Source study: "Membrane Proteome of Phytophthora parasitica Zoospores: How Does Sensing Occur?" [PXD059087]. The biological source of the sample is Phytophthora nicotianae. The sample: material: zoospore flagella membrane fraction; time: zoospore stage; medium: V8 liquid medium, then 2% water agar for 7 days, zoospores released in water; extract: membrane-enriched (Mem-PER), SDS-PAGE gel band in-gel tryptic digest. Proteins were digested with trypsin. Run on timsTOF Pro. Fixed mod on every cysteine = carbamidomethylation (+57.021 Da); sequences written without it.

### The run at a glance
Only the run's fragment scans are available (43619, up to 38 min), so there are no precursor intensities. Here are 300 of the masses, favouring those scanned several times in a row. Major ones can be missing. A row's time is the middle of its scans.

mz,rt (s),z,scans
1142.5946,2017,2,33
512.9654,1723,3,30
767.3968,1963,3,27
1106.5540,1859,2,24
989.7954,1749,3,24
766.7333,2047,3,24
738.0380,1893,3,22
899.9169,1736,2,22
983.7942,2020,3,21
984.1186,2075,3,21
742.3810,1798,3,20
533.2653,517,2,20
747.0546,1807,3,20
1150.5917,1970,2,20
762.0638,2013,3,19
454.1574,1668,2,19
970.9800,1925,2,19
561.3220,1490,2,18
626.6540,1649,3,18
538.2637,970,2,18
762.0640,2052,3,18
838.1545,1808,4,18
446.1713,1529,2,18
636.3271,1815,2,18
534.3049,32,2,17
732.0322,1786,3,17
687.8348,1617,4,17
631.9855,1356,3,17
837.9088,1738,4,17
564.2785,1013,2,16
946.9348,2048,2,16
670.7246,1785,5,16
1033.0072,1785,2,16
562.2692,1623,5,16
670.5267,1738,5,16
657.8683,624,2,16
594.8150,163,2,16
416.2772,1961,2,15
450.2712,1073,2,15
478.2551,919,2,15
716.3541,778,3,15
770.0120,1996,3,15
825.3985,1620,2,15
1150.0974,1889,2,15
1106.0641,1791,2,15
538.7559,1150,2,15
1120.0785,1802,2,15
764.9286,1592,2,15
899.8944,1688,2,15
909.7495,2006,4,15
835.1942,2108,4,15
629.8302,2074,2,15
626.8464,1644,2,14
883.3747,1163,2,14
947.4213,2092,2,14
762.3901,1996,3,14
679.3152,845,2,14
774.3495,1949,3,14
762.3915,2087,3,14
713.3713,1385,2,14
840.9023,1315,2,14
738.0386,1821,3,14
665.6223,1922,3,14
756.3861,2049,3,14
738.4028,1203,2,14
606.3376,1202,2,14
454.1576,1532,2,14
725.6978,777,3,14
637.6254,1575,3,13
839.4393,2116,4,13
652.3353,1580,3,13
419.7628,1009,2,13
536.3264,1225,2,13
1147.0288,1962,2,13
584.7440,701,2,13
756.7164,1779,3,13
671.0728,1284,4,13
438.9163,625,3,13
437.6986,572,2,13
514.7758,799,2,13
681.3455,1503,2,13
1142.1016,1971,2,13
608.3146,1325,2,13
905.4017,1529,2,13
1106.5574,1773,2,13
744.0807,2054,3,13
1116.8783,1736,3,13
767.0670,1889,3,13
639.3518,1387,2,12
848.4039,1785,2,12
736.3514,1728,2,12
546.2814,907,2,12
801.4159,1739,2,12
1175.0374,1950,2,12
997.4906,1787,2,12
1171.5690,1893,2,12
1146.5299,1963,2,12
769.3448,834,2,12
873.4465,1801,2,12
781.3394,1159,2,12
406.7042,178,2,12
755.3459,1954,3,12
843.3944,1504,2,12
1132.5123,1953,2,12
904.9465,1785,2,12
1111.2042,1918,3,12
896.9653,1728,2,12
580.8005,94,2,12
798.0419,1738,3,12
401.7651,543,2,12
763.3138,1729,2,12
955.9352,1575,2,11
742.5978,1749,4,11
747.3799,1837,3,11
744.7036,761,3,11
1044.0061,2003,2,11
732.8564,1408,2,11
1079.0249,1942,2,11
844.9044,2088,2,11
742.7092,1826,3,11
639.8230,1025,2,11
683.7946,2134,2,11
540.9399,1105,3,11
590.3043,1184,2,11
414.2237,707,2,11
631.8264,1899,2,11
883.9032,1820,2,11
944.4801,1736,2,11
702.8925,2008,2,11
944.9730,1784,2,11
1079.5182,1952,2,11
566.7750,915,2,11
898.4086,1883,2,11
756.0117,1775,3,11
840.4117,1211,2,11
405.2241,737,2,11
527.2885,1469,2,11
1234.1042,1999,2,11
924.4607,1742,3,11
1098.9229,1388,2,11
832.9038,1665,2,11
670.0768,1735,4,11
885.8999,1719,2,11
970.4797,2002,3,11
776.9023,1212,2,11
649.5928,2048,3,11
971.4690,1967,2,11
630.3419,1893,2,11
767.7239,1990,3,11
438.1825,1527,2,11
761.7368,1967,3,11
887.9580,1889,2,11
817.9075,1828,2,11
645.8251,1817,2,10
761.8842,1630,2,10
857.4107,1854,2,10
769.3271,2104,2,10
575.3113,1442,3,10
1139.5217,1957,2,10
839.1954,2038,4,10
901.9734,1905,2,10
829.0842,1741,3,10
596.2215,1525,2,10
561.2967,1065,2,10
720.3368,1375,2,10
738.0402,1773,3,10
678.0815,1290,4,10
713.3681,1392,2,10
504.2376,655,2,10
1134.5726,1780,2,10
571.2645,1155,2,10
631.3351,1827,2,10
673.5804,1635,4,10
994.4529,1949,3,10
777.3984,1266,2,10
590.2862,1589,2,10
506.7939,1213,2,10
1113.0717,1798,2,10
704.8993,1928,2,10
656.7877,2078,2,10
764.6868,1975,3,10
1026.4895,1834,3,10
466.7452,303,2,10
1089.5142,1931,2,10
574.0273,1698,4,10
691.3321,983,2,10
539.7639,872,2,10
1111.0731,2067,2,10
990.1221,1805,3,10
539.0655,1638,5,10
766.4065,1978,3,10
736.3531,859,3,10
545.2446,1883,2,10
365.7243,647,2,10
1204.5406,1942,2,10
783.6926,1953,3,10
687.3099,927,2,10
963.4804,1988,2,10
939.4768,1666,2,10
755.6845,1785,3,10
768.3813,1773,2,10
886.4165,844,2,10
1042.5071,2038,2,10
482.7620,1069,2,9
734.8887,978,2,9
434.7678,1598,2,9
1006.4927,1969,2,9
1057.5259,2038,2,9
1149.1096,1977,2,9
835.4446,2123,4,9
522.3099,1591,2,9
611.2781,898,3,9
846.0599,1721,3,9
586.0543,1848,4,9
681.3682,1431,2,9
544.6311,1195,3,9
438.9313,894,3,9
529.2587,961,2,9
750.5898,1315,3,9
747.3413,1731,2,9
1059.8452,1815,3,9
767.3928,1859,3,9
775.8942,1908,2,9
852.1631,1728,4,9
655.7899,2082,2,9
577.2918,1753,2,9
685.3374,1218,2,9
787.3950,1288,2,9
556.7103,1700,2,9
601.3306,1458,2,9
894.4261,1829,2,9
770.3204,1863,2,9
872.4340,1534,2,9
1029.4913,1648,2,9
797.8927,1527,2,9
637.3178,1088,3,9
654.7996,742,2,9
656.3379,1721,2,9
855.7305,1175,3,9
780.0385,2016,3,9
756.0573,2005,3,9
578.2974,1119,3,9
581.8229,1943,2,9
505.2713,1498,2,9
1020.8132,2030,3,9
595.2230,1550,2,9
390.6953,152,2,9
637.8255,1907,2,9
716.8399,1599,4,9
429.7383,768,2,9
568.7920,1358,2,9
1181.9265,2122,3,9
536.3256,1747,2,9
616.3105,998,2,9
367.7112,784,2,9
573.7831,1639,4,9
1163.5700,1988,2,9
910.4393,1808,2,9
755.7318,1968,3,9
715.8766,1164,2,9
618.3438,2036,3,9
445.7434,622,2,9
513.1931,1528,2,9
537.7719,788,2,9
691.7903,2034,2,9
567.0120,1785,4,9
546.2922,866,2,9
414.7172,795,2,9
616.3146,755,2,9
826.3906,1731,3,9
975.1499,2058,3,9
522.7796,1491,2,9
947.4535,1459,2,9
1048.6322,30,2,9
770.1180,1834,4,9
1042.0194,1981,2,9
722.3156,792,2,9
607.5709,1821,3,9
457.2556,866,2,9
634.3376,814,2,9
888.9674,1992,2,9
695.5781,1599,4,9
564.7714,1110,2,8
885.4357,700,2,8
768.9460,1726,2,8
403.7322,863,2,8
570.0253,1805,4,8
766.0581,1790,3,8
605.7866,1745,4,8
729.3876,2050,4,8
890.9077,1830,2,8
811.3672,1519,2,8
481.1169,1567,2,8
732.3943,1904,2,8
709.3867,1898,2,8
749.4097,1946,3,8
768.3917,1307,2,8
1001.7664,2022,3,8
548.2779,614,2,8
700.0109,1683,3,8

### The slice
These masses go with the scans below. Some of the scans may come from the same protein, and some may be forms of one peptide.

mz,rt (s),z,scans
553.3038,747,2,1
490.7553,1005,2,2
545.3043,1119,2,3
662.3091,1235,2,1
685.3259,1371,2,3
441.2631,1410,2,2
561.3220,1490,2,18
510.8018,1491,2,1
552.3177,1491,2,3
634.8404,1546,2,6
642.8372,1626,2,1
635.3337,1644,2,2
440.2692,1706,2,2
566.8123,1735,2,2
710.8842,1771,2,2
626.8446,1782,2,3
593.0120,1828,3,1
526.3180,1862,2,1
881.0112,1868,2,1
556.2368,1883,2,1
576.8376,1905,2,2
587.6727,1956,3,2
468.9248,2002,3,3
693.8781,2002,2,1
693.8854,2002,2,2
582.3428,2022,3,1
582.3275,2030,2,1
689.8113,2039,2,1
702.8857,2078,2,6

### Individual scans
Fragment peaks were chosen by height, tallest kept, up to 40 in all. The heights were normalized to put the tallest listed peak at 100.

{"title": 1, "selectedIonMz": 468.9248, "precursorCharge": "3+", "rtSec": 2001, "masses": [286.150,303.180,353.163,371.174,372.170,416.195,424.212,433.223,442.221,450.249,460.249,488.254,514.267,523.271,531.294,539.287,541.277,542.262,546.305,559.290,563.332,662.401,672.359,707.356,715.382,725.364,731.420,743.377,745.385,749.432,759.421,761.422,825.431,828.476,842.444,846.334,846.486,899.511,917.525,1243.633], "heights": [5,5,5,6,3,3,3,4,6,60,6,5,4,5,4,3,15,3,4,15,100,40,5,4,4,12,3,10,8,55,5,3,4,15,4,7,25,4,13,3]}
Assignments:
y4 563.33
y3 450.25
y6 749.43
y5 662.40
y7 846.49
y7-H2O 828.48
b5 559.29
b5-H2O 541.28
y8 917.53
b7-H2O 725.36
b7 743.38
b3-H2O 371.17
b4 488.25
y2-NH3 286.15
y2 303.18
b8 842.44
y3-NH3 433.22
a5 531.29
a7 715.38
y4-NH3 546.31
y8-H2O 899.51
y6-H2O 731.42
Peptide call: WTTVAPSVLFQR
ID confidence: 99%

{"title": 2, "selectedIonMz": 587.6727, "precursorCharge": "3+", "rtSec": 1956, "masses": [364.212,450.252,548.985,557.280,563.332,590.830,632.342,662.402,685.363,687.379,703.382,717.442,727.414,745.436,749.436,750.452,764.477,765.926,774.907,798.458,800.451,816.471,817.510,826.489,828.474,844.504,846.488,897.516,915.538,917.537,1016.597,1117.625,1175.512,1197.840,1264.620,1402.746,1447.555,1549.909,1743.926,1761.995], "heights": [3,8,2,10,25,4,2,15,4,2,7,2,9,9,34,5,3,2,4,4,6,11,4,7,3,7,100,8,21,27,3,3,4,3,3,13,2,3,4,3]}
Relative to scan 1, the neutral mass is about 356.24 Da heavier. Shared peaks include scan 1's y3, y4, y5, y6, y7 and y8. Moved by the same mass: that scan's b4 to 844.50 (b7 here), b5 to 915.54 (b8 here).
Assignments:
y7 846.49
y6 749.44
y8 917.54
y4 563.33
b8 915.54
y5 662.40
y12-H2O 1402.75
b6 745.44
b6-H2O 727.41
b8-H2O 897.52
y3 450.25
b7 844.50
b7-H2O 826.49
b11-H2O++ 590.83
y9 1016.60
y10 1117.63
y7-H2O 828.47
b6-H2O++ 364.21
y13-H2O++ 765.93
Peptide call: VLKW(ox)TTVAPSVLFQR
ID confidence: 65%

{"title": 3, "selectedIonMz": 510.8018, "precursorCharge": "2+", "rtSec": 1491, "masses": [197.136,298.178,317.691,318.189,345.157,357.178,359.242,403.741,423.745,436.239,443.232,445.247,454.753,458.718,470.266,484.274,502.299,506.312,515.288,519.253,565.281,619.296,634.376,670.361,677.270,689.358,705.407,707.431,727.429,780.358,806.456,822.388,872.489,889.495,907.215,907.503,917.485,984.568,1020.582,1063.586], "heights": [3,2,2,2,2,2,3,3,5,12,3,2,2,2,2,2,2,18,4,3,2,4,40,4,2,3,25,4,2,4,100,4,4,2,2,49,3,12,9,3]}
Assignments:
y7 806.46
y8 907.50
y5 634.38
y6 705.41
y4 506.31
b5 515.29
y3 359.24
y8-H2O 889.50
b3-H2O 298.18
y5++ 317.69
y8-H2O++ 445.25
Peptide call: ITTAQFALR
ID confidence: 99%

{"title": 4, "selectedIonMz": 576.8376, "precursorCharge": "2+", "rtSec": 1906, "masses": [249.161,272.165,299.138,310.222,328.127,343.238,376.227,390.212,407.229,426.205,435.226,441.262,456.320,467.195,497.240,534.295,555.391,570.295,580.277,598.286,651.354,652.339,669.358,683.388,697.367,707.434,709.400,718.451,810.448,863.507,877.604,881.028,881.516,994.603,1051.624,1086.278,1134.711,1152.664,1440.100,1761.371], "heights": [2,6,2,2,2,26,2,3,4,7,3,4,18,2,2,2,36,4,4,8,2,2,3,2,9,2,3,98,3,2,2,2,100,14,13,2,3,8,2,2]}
Assignments:
y7 881.52
y6 718.45
y5 555.39
y3 343.24
y4 456.32
y8 994.60
y9 1051.62
b6 697.37
b5 598.29
internal-YYV 426.21
b3 272.17
a4 407.23
a5 570.30
b5-H2O 580.28
y7++ 441.26
b4 435.23
b7 810.45
internal-GLYY 497.24
internal-YVL 376.23
Peptide call: TGLYYVLPVK
ID confidence: 99%

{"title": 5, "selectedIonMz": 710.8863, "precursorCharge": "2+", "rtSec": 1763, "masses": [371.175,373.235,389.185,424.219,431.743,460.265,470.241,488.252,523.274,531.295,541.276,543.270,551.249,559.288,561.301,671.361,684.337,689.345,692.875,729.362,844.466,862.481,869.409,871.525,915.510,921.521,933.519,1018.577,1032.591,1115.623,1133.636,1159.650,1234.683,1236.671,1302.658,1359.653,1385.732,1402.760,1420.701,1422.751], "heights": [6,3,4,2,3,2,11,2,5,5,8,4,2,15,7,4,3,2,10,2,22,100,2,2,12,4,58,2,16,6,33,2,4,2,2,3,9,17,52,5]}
Assignments:
y7 862.48
y8 933.52
y10 1133.64
y7-H2O 844.47
y9 1032.59
b5 559.29
y8-H2O 915.51
b4-H2O 470.24
b5-H2O 541.28
b3-H2O 371.18
y10-H2O 1115.62
a5 531.30
y11 1234.68
b3 389.19
y7++ 431.74
b4 488.25
Peptide call: WTTVAP(ox)SVLFQR
ID confidence: 35%

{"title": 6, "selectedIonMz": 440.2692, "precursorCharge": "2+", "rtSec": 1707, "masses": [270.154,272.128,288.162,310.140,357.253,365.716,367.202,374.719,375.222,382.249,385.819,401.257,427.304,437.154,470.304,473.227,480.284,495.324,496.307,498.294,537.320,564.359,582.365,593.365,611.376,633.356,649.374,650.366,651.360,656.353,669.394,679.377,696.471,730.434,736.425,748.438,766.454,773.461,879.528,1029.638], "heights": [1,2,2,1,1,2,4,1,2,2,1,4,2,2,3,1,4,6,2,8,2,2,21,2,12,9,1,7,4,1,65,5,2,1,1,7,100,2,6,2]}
Assignments:
y7 766.45
y6 669.39
y5 582.37
b6 611.38
b5 498.29
y7-H2O 748.44
prec 879.53
y4 495.32
b4-H2O 367.20
b5-H2O 480.28
y3 382.25
b6-H2O 593.37
y5-H2O 564.36
y7-H2O++ 374.72
Peptide call: LPSSLLLH
ID confidence: 99%

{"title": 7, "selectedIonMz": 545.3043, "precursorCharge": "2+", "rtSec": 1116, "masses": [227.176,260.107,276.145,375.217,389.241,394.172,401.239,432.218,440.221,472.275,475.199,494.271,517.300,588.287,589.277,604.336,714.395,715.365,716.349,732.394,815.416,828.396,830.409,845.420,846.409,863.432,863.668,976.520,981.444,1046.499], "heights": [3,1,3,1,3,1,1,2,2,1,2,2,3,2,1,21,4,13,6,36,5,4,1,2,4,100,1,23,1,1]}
Assignments:
y7 863.43
y6 732.39
y8 976.52
y5 604.34
y6-NH3 715.37
y7-NH3 846.41
b2 227.18
y4 517.30
y3 389.24
internal-MQSQ 475.20
y7++ 432.22
y7-H2O 845.42
internal-MQ 260.11
Peptide call: LLMQSQLEK
ID confidence: 99%

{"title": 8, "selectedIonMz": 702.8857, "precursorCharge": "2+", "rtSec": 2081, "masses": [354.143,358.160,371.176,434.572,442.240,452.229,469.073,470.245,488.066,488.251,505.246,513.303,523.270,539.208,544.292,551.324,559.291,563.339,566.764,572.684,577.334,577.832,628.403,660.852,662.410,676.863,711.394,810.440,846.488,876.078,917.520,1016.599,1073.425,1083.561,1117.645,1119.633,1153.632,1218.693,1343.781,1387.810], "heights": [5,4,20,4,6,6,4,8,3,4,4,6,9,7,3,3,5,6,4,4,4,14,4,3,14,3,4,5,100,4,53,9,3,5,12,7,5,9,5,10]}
Same neutral mass as scan 1, in a different charge state. Recurring here: scan 1's b4, b5, y4, y5, y7 and y8.
Assignments:
y7 846.49
y8 917.52
b3-H2O 371.18
y5 662.41
y10 1117.65
y9 1016.60
y11 1218.69
b4-H2O 470.25
y4 563.34
b5 559.29
b4 488.25
Peptide call: WTTVAPSVLFQR
ID confidence: 99%

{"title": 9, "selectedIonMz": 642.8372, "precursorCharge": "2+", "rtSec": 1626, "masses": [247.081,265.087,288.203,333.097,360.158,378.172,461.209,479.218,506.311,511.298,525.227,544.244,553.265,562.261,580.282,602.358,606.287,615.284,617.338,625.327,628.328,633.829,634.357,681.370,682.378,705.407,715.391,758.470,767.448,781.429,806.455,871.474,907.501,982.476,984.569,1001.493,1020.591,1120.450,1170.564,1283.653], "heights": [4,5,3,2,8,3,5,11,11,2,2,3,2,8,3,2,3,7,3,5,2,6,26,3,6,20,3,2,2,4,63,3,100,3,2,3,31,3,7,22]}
Relative to scan 3, the neutral mass is about 264.07 Da heavier. The peaks in common include that scan's y4, y6, y7 and y8.
Assignments:
y8 907.50
y7 806.46
y9 1020.59
y6 705.41
y4 506.31
b4 479.22
b5-H2O 562.26
b3-H2O 360.16
prec-H2O++ 633.83
b4-H2O 461.21
b2 265.09
b3 378.17
y5-NH3 617.34
y2 288.20
Peptide call: M(diox)TITTAQFALR
ID confidence: 85%

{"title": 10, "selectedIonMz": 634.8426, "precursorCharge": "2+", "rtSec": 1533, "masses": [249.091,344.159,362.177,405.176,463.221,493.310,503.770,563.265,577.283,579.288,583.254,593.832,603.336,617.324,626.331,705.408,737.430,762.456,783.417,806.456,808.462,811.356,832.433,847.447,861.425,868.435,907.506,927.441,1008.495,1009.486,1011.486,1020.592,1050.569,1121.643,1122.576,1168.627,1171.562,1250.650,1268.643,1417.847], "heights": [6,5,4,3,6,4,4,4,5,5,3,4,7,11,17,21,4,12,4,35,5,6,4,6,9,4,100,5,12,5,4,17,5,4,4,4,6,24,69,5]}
Compared with scan 9, the neutral mass is about 15.99 Da lighter. Shared peaks include that scan's y6, y7, y8 and y9. Shifted by that mass: that scan's b2 to 249.09, b3 to 362.18, b4 to 463.22.
Assignments:
y8 907.51
y7 806.46
y6 705.41
y9 1020.59
prec-NH3++ 626.33
b2 249.09
b4 463.22
y10 1121.64
b3 362.18
Peptide call: M(ox)TITTAQFALR
ID confidence: 99%

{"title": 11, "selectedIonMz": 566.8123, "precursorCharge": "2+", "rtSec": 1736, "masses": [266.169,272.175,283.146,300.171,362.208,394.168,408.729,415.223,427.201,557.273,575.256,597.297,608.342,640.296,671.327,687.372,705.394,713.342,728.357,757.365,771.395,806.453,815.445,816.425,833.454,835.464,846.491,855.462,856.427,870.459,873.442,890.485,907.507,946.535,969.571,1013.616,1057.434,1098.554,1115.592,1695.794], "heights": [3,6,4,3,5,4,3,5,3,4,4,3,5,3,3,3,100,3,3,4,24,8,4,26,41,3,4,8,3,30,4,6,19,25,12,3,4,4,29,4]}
Assignments:
y7 705.39
y8 833.45
y8-NH3 816.43
y9 946.54
a2 272.18
y6 608.34
y4 362.21
y8-H2O 815.45
b2 300.17
Peptide call: WLQPFVAGSK
ID confidence: 99%

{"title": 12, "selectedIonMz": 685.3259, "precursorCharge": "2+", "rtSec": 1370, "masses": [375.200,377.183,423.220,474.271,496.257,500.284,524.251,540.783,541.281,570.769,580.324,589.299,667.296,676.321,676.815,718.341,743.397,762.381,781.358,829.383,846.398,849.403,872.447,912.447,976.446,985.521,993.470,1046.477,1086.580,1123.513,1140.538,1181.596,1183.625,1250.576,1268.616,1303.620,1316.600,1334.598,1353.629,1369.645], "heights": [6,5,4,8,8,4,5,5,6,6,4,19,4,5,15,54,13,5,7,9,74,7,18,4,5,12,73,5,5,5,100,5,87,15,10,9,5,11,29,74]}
Assignments:
y9 1140.54
prec 1369.65
y7 846.40
y8 993.47
y6 718.34
y5 589.30
prec-NH3++ 676.82
y10-H2O 1250.58
y10 1268.62
y7-NH3 829.38
y4 474.27
a4 496.26
b6 781.36
y9++ 570.77
y3 375.20
b4 524.25
prec-H2O++ 676.32
y9-NH3 1123.51
y8-NH3 976.45
b3 377.18
Peptide call: TQFFQEDVEAR
ID confidence: 99%

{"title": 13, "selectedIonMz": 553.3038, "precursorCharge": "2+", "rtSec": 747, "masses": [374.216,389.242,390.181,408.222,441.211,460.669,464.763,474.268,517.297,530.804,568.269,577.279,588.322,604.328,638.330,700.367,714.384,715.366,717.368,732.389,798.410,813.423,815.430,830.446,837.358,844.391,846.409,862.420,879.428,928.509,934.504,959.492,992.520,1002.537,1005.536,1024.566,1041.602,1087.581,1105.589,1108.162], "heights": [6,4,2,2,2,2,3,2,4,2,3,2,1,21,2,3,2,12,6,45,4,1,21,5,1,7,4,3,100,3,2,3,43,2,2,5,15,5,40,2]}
Relative to scan 7, the neutral mass is about 16.00 Da heavier. Shared peaks include that scan's y3, y4, y5 and y6. Shifted by that mass: scan 7's y7 to 879.43, y8 to 992.52.
Assignments:
y7 879.43
y6 732.39
y8 992.52
y7-CH4SO 815.43
y5 604.33
y6-NH3 715.37
b3 374.22
b6 717.37
b7 830.45
y3 389.24
y4 517.30
y8-CH4SO 928.51
b8 959.49
y6-H2O 714.38
b7-NH3 813.42
Peptide call: LLM(ox)QSQLEK
ID confidence: 99%

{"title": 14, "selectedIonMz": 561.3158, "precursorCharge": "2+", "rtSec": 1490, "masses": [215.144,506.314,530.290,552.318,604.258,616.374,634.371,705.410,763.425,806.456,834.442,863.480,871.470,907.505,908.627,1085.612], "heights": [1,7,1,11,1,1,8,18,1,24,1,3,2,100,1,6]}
Relative to scan 3, this peptide measures about 101.03 Da heavier. Recurring here: that scan's y4, y5, y6, y7 and y8.
Assignments:
y8 907.51
y7 806.46
y6 705.41
prec-H2O++ 552.32
y5 634.37
y4 506.31
b8 834.44
Peptide call: TITTAQFALR
ID confidence: 90%

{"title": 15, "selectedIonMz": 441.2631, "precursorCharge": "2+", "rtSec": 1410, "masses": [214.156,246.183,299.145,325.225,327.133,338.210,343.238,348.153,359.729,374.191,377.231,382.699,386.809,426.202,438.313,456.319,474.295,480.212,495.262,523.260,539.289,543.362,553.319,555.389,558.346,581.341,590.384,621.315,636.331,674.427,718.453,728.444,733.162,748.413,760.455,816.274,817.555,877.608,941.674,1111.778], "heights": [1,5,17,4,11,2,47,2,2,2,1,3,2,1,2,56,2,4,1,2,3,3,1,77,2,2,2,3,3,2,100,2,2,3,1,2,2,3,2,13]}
Against scan 4, the neutral mass is about 271.15 Da lighter. The peaks in common include that scan's y3, y4, y5 and y6. Shifted by that mass: scan 4's b5 to 327.13 (b2 here), b7 to 539.29 (b4 here).
Assignments:
y6 718.45
y5 555.39
y4 456.32
y3 343.24
a2 299.15
b2 327.13
y2 246.18
y3-H2O 325.23
b5 636.33
b4 539.29
y6++ 359.73
b3 426.20
Peptide call: YYVLPVK
ID confidence: 99%

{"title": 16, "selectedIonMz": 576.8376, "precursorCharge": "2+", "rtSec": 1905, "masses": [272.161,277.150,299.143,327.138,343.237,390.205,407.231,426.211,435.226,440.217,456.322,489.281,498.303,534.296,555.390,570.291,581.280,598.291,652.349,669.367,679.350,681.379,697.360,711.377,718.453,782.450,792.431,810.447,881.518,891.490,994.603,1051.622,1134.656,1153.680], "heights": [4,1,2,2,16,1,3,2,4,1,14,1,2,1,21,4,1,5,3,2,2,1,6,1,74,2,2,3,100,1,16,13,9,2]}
Same precursor as scan 4 and at about the same time. Recurring here: scan 4's b7, y3, y4, y5, y6, y7, y8 and y9.
Assignments:
y7 881.52
y6 718.45
y5 555.39
y8 994.60
y3 343.24
y4 456.32
y9 1051.62
b6 697.36
b5 598.29
b3 272.16
b4 435.23
b7 810.45
a4 407.23
b7-H2O 792.43
internal-YY 327.14
internal-YY-CO 299.14
a7 782.45
b6-H2O 679.35
a6 669.37
Peptide call: TGLYYVLPVK
ID confidence: 99%

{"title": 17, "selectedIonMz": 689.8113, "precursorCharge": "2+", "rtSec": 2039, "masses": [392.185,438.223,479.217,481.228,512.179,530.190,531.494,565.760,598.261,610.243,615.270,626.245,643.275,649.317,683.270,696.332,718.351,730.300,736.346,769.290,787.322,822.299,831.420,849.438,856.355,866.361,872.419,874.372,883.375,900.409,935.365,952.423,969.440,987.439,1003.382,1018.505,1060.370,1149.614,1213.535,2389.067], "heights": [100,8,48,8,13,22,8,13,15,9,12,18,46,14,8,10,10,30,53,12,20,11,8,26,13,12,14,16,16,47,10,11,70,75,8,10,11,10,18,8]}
Assignments:
y3 392.19
b10 987.44
b10-H2O 969.44
y7 736.35
y4 479.22
b9 900.41
b6 643.28
b7 730.30
y8 849.44
b5 530.19
b8 787.32
b12 1213.54
b6-NH3 626.25
b9-NH3 883.38
a9 872.42
y6 649.32
b5-H2O 512.18
y7-H2O 718.35
y8-H2O 831.42
Peptide call: NDDGQLSGLSPEF
ID confidence: 99%

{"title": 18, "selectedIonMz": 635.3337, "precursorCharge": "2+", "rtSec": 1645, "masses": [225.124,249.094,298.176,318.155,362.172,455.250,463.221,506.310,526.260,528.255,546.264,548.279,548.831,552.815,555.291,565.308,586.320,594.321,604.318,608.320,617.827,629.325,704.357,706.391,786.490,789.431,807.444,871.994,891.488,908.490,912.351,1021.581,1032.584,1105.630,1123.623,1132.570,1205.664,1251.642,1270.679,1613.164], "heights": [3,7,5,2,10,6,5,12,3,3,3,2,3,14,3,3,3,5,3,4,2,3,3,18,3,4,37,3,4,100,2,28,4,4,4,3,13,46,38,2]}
Compared with scan 10, this peptide measures about 0.98 Da heavier. The peaks in common include that scan's b2, b3 and b4. Shifted by that mass: scan 10's y6 to 706.39, y7 to 807.44, y8 to 908.49, y9 to 1021.58.
Assignments:
y8 908.49
y7 807.44
y9 1021.58
y6 706.39
y10-H2O++ 552.82
y4 506.31
b3 362.17
b2 249.09
b4 463.22
b3-CH4SO 298.18
y7-H2O 789.43
b5-H2O 546.26
Peptide call: M(ox)TITTAQ(deam)FALR
ID confidence: 98%

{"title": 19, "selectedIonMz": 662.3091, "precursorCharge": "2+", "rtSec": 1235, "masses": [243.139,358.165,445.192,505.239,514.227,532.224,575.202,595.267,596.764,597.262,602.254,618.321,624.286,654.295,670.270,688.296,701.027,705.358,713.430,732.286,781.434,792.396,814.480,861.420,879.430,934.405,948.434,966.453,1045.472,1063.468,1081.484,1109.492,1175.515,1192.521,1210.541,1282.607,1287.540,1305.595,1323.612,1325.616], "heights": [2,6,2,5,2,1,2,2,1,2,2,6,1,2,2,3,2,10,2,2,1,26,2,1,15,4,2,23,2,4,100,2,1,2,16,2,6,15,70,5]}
Assignments:
y10 1081.48
prec 1323.61
y7 792.40
y9 966.45
y11 1210.54
y8 879.43
y6 705.36
y5 618.32
b3 358.17
y4 505.24
y10-H2O 1063.47
b9 934.41
y11-NH3++ 597.26
b4 445.19
y9-H2O 948.43
y11-H2O 1192.52
b5 532.22
y8-H2O 861.42
y11-H2O++ 596.76
Peptide call: LEDSSSSLDGWK
ID confidence: 99%

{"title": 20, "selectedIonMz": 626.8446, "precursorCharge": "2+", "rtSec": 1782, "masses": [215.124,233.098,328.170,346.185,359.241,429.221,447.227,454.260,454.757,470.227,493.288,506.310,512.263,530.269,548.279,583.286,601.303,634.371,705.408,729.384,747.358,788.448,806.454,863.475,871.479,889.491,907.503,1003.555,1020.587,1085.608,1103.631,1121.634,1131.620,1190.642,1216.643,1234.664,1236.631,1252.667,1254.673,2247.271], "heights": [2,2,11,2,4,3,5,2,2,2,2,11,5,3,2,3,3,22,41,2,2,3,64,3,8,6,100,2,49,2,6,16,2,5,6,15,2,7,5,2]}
Relative to scan 10, the neutral mass is about 16.00 Da lighter. The peaks in common include that scan's y6, y7, y8, y9 and y10. Shifted by that mass: that scan's b2 to 233.10, b3 to 346.19, b4 to 447.23.
Assignments:
y8 907.50
y7 806.45
y9 1020.59
y6 705.41
y5 634.37
y10 1121.63
y4 506.31
b3-H2O 328.17
y10-H2O 1103.63
y8-H2O 889.49
b4 447.23
y3 359.24
y7-H2O 788.45
b5-H2O 530.27
b6-H2O 601.30
b4-H2O 429.22
b3 346.19
b2 233.10
y9-NH3 1003.56
b5 548.28
y8++ 454.26
Peptide call: MTITTAQFALR
ID confidence: 99%

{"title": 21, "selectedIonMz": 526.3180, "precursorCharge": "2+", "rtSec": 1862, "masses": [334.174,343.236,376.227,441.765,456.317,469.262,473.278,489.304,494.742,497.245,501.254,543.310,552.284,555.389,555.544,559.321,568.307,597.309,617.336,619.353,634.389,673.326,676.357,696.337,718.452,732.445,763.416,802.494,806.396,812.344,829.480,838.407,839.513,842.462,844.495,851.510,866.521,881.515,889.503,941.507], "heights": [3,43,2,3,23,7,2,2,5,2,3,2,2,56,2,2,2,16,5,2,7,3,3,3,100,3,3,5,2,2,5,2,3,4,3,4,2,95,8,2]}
Against scan 4, the neutral mass is about 101.04 Da lighter. The peaks in common include scan 4's y3, y4, y5, y6 and y7. Moved by the same mass: scan 4's b5 to 497.25 (b4 here).
Assignments:
y6 718.45
y7 881.52
y5 555.39
y3 343.24
y4 456.32
b3 334.17
b4 497.25
internal-YVLP 473.28
internal-YVL 376.23
Peptide call: GLYYVLPVK
ID confidence: 99%

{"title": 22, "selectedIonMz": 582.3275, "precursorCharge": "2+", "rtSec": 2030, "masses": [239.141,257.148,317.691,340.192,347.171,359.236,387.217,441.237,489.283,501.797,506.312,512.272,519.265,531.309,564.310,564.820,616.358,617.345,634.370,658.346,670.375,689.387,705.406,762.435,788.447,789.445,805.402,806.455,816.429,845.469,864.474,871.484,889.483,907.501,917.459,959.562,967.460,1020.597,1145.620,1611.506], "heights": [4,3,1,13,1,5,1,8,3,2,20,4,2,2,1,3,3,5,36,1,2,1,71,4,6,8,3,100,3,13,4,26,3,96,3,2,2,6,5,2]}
Relative to scan 14, the neutral mass is about 42.02 Da heavier. Recurring here: scan 14's y4, y5, y6, y7 and y8.
Assignments:
y7 806.46
y8 907.50
y6 705.41
y5 634.37
y4 506.31
b3-H2O 340.19
b4-H2O 441.24
y7-H2O 788.45
y9 1020.60
y5-NH3 617.35
y3 359.24
b5-H2O 512.27
b2-H2O 239.14
b2 257.15
y4-NH3 489.28
y8-H2O 889.48
b7 805.40
y9-H2O++ 501.80
internal-AQF 347.17
b6 658.35
y5++ 317.69
Peptide call: (ac)-TITTAQFALR
ID confidence: 99%

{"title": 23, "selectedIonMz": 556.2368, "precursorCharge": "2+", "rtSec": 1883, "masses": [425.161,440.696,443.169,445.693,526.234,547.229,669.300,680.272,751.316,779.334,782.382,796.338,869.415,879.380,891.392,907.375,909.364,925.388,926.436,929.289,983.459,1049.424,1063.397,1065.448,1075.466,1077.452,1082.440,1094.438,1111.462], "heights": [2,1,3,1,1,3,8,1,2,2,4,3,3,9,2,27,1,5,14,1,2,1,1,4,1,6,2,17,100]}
Assignments: nothing assigned
Peptide call: no reliable match

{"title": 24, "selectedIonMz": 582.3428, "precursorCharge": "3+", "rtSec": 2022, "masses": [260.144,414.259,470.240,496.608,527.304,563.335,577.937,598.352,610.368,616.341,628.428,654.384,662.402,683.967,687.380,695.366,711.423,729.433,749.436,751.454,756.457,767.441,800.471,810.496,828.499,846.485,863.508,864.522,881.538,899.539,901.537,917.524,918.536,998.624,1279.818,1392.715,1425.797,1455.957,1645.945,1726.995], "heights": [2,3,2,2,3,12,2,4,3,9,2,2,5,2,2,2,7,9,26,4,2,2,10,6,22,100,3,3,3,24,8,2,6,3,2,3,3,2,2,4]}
Compared with scan 8, the neutral mass is about 340.25 Da heavier. The peaks in common include that scan's y4, y5, y7 and y8. Moved by the same mass: that scan's b4 to 828.50 (b7 here), b5 to 899.54 (b8 here).
Assignments:
y7 846.49
y6 749.44
b8 899.54
b7 828.50
y4 563.34
b6 729.43
b6-H2O 711.42
b7-H2O 810.50
y5 662.40
b8-H2O 881.54
b5-H2O 610.37
y14 1645.95
y8 917.52
Peptide call: VLKWTTVAPSVLFQR
ID confidence: 99%

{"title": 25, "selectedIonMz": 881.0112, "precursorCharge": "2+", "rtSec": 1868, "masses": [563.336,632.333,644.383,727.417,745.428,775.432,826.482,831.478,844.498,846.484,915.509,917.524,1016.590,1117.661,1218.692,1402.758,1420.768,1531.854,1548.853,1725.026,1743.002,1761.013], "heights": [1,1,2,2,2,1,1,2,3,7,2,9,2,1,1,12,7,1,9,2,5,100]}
Relative to scan 24, the neutral mass is about 16.00 Da heavier. The peaks in common include that scan's y4, y7 and y8. Shifted by that mass: that scan's b6 to 745.43, b7 to 844.50.
Assignments:
prec 1761.01
y12-H2O 1402.76
y13 1548.85
y8 917.52
y12 1420.77
y7 846.48
b7 844.50
b6 745.43
y9 1016.59
b6-H2O 727.42
y14++ 831.48
b5 644.38
y11 1218.69
y4 563.34
b7-H2O 826.48
y13-NH3 1531.85
Peptide call: VLKW(ox)TTVAPSVLFQR
ID confidence: 90%

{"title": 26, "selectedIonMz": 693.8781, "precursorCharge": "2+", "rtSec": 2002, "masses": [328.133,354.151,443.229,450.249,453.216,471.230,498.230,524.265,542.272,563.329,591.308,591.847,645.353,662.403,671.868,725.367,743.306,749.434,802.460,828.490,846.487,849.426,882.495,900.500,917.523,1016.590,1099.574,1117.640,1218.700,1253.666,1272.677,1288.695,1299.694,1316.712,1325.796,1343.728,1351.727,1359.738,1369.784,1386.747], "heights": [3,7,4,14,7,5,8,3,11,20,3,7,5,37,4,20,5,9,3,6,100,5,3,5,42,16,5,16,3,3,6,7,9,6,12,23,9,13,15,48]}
Against scan 1, the neutral mass is about 18.01 Da lighter. Shared peaks include that scan's y3, y4, y5, y6, y7 and y8. Moved by the same mass: scan 1's b7 to 725.37.
Assignments:
y7 846.49
y8 917.52
y5 662.40
y4 563.33
b7 725.37
y9 1016.59
y10 1117.64
y3 450.25
y6 749.43
y8-NH3 900.50
Peptide call: WT(-h2o)TVAPSVLFQR
ID confidence: 80%

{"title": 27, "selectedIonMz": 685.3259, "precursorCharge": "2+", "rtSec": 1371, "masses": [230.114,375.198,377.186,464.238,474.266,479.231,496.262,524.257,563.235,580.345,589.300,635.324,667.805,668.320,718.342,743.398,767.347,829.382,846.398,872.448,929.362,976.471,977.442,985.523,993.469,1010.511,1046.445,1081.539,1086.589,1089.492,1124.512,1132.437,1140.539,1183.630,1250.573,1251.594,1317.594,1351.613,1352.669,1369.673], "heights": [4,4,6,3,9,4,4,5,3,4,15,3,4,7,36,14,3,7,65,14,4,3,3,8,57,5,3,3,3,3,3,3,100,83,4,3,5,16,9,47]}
The same precursor as scan 12 and at about the same time. Recurring here: that scan's b4, y3, y4, y5, y6, y7, y8 and y9.
Assignments:
y9 1140.54
y7 846.40
y8 993.47
y6 718.34
y5 589.30
y4 474.27
y7-NH3 829.38
b3 377.19
b4 524.26
y3 375.20
b2 230.11
a4 496.26
y10-H2O 1250.57
y10-NH3 1251.59
b8-H2O 977.44
b9 1124.51
Peptide call: TQFFQEDVEAR
ID confidence: 99%

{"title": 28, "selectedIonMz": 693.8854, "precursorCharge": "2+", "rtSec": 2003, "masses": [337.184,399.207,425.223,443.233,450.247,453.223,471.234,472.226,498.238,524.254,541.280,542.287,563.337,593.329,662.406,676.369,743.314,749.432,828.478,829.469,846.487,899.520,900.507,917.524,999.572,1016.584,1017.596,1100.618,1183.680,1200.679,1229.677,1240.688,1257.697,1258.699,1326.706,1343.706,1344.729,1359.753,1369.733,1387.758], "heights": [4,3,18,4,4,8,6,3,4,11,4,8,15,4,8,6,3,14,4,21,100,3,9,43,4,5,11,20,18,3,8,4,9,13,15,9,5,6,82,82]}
Compared with scan 1, the neutral mass is about 18.00 Da lighter. Recurring here: that scan's y3, y4, y5, y6, y7 and y8. Moved by the same mass: scan 1's b5 to 541.28.
Assignments:
y7 846.49
y8 917.52
y7-NH3 829.47
y10-NH3 1100.62
y4 563.34
y6 749.43
y8-NH3 900.51
y5 662.41
y9 1016.58
y9-NH3 999.57
y3 450.25
y7-H2O 828.48
b5 541.28
y8-H2O 899.52
y11 1200.68
Peptide call: WT(-h2o)TVAPSVLFQR
ID confidence: 60%
Runners-up: WTT(-h2o)VAPSVLFQR (prob. 30%)

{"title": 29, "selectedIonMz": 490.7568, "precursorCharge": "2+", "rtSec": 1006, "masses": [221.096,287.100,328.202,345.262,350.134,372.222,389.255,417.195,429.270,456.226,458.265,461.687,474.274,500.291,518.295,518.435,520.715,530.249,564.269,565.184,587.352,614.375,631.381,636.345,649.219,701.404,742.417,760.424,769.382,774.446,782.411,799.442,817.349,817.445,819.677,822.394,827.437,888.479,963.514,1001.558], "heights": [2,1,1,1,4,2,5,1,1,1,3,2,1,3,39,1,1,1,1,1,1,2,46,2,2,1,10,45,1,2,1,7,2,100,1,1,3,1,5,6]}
Assignments:
y7 817.45
y5 631.38
y6 760.42
y4 518.30
y6-H2O 742.42
y7-H2O 799.44
y3 389.26
b3 350.13
y4-H2O 500.29
b2 221.10
y3-NH3 372.22
Peptide call: YGEIETLR
ID confidence: 98%

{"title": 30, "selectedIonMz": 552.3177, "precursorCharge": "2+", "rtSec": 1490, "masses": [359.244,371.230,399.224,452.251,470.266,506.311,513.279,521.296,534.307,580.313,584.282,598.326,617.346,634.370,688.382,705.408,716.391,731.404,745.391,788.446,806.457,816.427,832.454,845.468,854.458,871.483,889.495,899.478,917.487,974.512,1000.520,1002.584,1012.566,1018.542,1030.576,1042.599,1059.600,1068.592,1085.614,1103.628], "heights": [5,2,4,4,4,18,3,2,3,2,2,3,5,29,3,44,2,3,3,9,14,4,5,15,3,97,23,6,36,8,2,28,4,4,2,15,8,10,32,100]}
Compared with scan 14, this peptide measures about 18.00 Da lighter. The peaks in common include that scan's y4, y5, y6 and y7. Moved by the same mass: that scan's b8 to 816.43, y8 to 889.50.
Assignments:
prec 1103.63
y8-H2O 871.48
y6 705.41
y5 634.37
y9 1002.58
y8 889.50
y4 506.31
y7 806.46
y7-H2O 788.45
y3 359.24
y5-NH3 617.35
b8 816.43
b5 470.27
b5-H2O 452.25
b4 399.22
b6 598.33
b7 745.39
y6-NH3 688.38
a4 371.23
b6-H2O 580.31
Peptide call: TIT(-h2o)TAQFALR
ID confidence: 85%

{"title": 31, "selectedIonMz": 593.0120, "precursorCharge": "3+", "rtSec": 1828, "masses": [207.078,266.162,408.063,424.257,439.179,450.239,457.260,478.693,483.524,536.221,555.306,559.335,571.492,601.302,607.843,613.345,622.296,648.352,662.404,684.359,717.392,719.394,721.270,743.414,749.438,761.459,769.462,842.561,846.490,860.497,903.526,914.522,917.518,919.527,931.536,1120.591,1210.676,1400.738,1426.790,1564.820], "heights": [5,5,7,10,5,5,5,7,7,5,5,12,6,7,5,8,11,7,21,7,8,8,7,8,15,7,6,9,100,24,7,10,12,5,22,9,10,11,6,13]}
Against scan 24, this peptide measures about 32.01 Da heavier. Shared peaks include that scan's y5, y6, y7 and y8. Moved by the same mass: scan 24's b7 to 860.50, b8 to 931.54.
Assignments:
y7 846.49
b7 860.50
b8 931.54
y5 662.40
y6 749.44
y13 1564.82
y8 917.52
b4 559.34
b8-NH3 914.52
b6-H2O 743.41
b8-H2O++ 457.26
y3 450.24
b11++ 607.84
Peptide call: VLKW(diox)TTVAPSVLFQR
ID confidence: 85%

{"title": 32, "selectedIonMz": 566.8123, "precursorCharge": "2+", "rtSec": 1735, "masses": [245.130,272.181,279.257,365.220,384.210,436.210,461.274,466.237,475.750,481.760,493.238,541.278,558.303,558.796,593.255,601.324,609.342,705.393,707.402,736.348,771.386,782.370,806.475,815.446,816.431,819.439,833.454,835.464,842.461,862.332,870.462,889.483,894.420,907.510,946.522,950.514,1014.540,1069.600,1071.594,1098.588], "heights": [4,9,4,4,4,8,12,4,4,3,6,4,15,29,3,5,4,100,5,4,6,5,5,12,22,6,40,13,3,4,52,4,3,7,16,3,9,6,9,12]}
The same precursor as scan 11 and at about the same time. Recurring here: that scan's y7, y8 and y9.
Assignments:
y7 705.39
y8 833.45
y8-NH3 816.43
y9 946.52
prec-NH3++ 558.30
y8-H2O 815.45
y5 461.27
a2 272.18
internal-PF 245.13
b7 842.46
Peptide call: WLQPFVAGSK
ID confidence: 99%

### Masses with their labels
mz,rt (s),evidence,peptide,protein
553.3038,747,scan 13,LLM(ox)QSQLEK,Letm1 RBD domain-containing protein (W2JCJ3)
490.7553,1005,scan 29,YGEIETLR,Letm1 RBD domain-containing protein (W2JCJ3)
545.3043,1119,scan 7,LLMQSQLEK,Letm1 RBD domain-containing protein (W2JCJ3)
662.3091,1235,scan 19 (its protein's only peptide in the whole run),LEDSSSSLDGWK,Exocyst complex component (W2KND2) (rests on one peptide)
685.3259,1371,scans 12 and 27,TQFFQEDVEAR,Letm1 RBD domain-containing protein (W2JCJ3)
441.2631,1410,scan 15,YYVLPVK,MARVEL domain-containing protein (W2N8Q4)
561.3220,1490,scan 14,TITTAQFALR,MARVEL domain-containing protein (W2N8Q4)
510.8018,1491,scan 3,ITTAQFALR,MARVEL domain-containing protein (W2N8Q4)
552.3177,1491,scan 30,TIT(-h2o)TAQFALR,MARVEL domain-containing protein (W2N8Q4)
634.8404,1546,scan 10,M(ox)TITTAQFALR,MARVEL domain-containing protein (W2N8Q4)
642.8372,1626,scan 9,M(diox)TITTAQFALR,MARVEL domain-containing protein (W2N8Q4)
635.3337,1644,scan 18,M(ox)TITTAQ(deam)FALR,MARVEL domain-containing protein (W2N8Q4)
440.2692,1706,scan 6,LPSSLLLH,Letm1 RBD domain-containing protein (W2JCJ3)
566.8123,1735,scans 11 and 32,WLQPFVAGSK,Letm1 RBD domain-containing protein (W2JCJ3)
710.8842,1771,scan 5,WTTVAP(ox)SVLFQR (only a guess),"MARVEL domain-containing protein (W2N8Q4), if the peptide is right"
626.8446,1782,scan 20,MTITTAQFALR,MARVEL domain-containing protein (W2N8Q4)
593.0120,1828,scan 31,VLKW(diox)TTVAPSVLFQR,MARVEL domain-containing protein (W2N8Q4)
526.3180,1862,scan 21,GLYYVLPVK,MARVEL domain-containing protein (W2N8Q4)
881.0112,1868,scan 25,VLKW(ox)TTVAPSVLFQR,MARVEL domain-containing protein (W2N8Q4)
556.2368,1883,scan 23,unlabelled,-
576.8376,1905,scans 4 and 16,TGLYYVLPVK,MARVEL domain-containing protein (W2N8Q4)
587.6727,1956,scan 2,VLKW(ox)TTVAPSVLFQR (uncertain),"MARVEL domain-containing protein (W2N8Q4), if the peptide is right"
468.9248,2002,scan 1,WTTVAPSVLFQR,MARVEL domain-containing protein (W2N8Q4)
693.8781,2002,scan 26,WT(-h2o)TVAPSVLFQR (uncertain),"MARVEL domain-containing protein (W2N8Q4), if the peptide is right"
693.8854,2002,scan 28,WT(-h2o)TVAPSVLFQR (site uncertain),MARVEL domain-containing protein (W2N8Q4)
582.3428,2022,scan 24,VLKWTTVAPSVLFQR,MARVEL domain-containing protein (W2N8Q4)
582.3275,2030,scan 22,(ac)-TITTAQFALR,MARVEL domain-containing protein (W2N8Q4)
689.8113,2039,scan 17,NDDGQLSGLSPEF,MARVEL domain-containing protein (W2N8Q4)
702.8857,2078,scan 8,WTTVAPSVLFQR,MARVEL domain-containing protein (W2N8Q4)

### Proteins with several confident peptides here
- Scans 1, 3, 4, 8, 9, 10, 14, 15, 16, 17, 18, 20, 21, 22, 24, 25, 28, 30 and 31: 9 peptides of MARVEL domain-containing protein (L914_10627, W2N8Q4). These scans cover residues 1-11, 32-44 and 55-79 of its 357 residues. Scans 2, 5 and 26 may belong here too.
- Scans 6, 7, 11, 12, 13, 27, 29 and 32: 5 peptides of Letm1 RBD domain-containing protein (L916_05466, W2JCJ3). These scans cover residues 60-69, 151-161, 242-250, 292-299 and 323-330 of its 346 residues.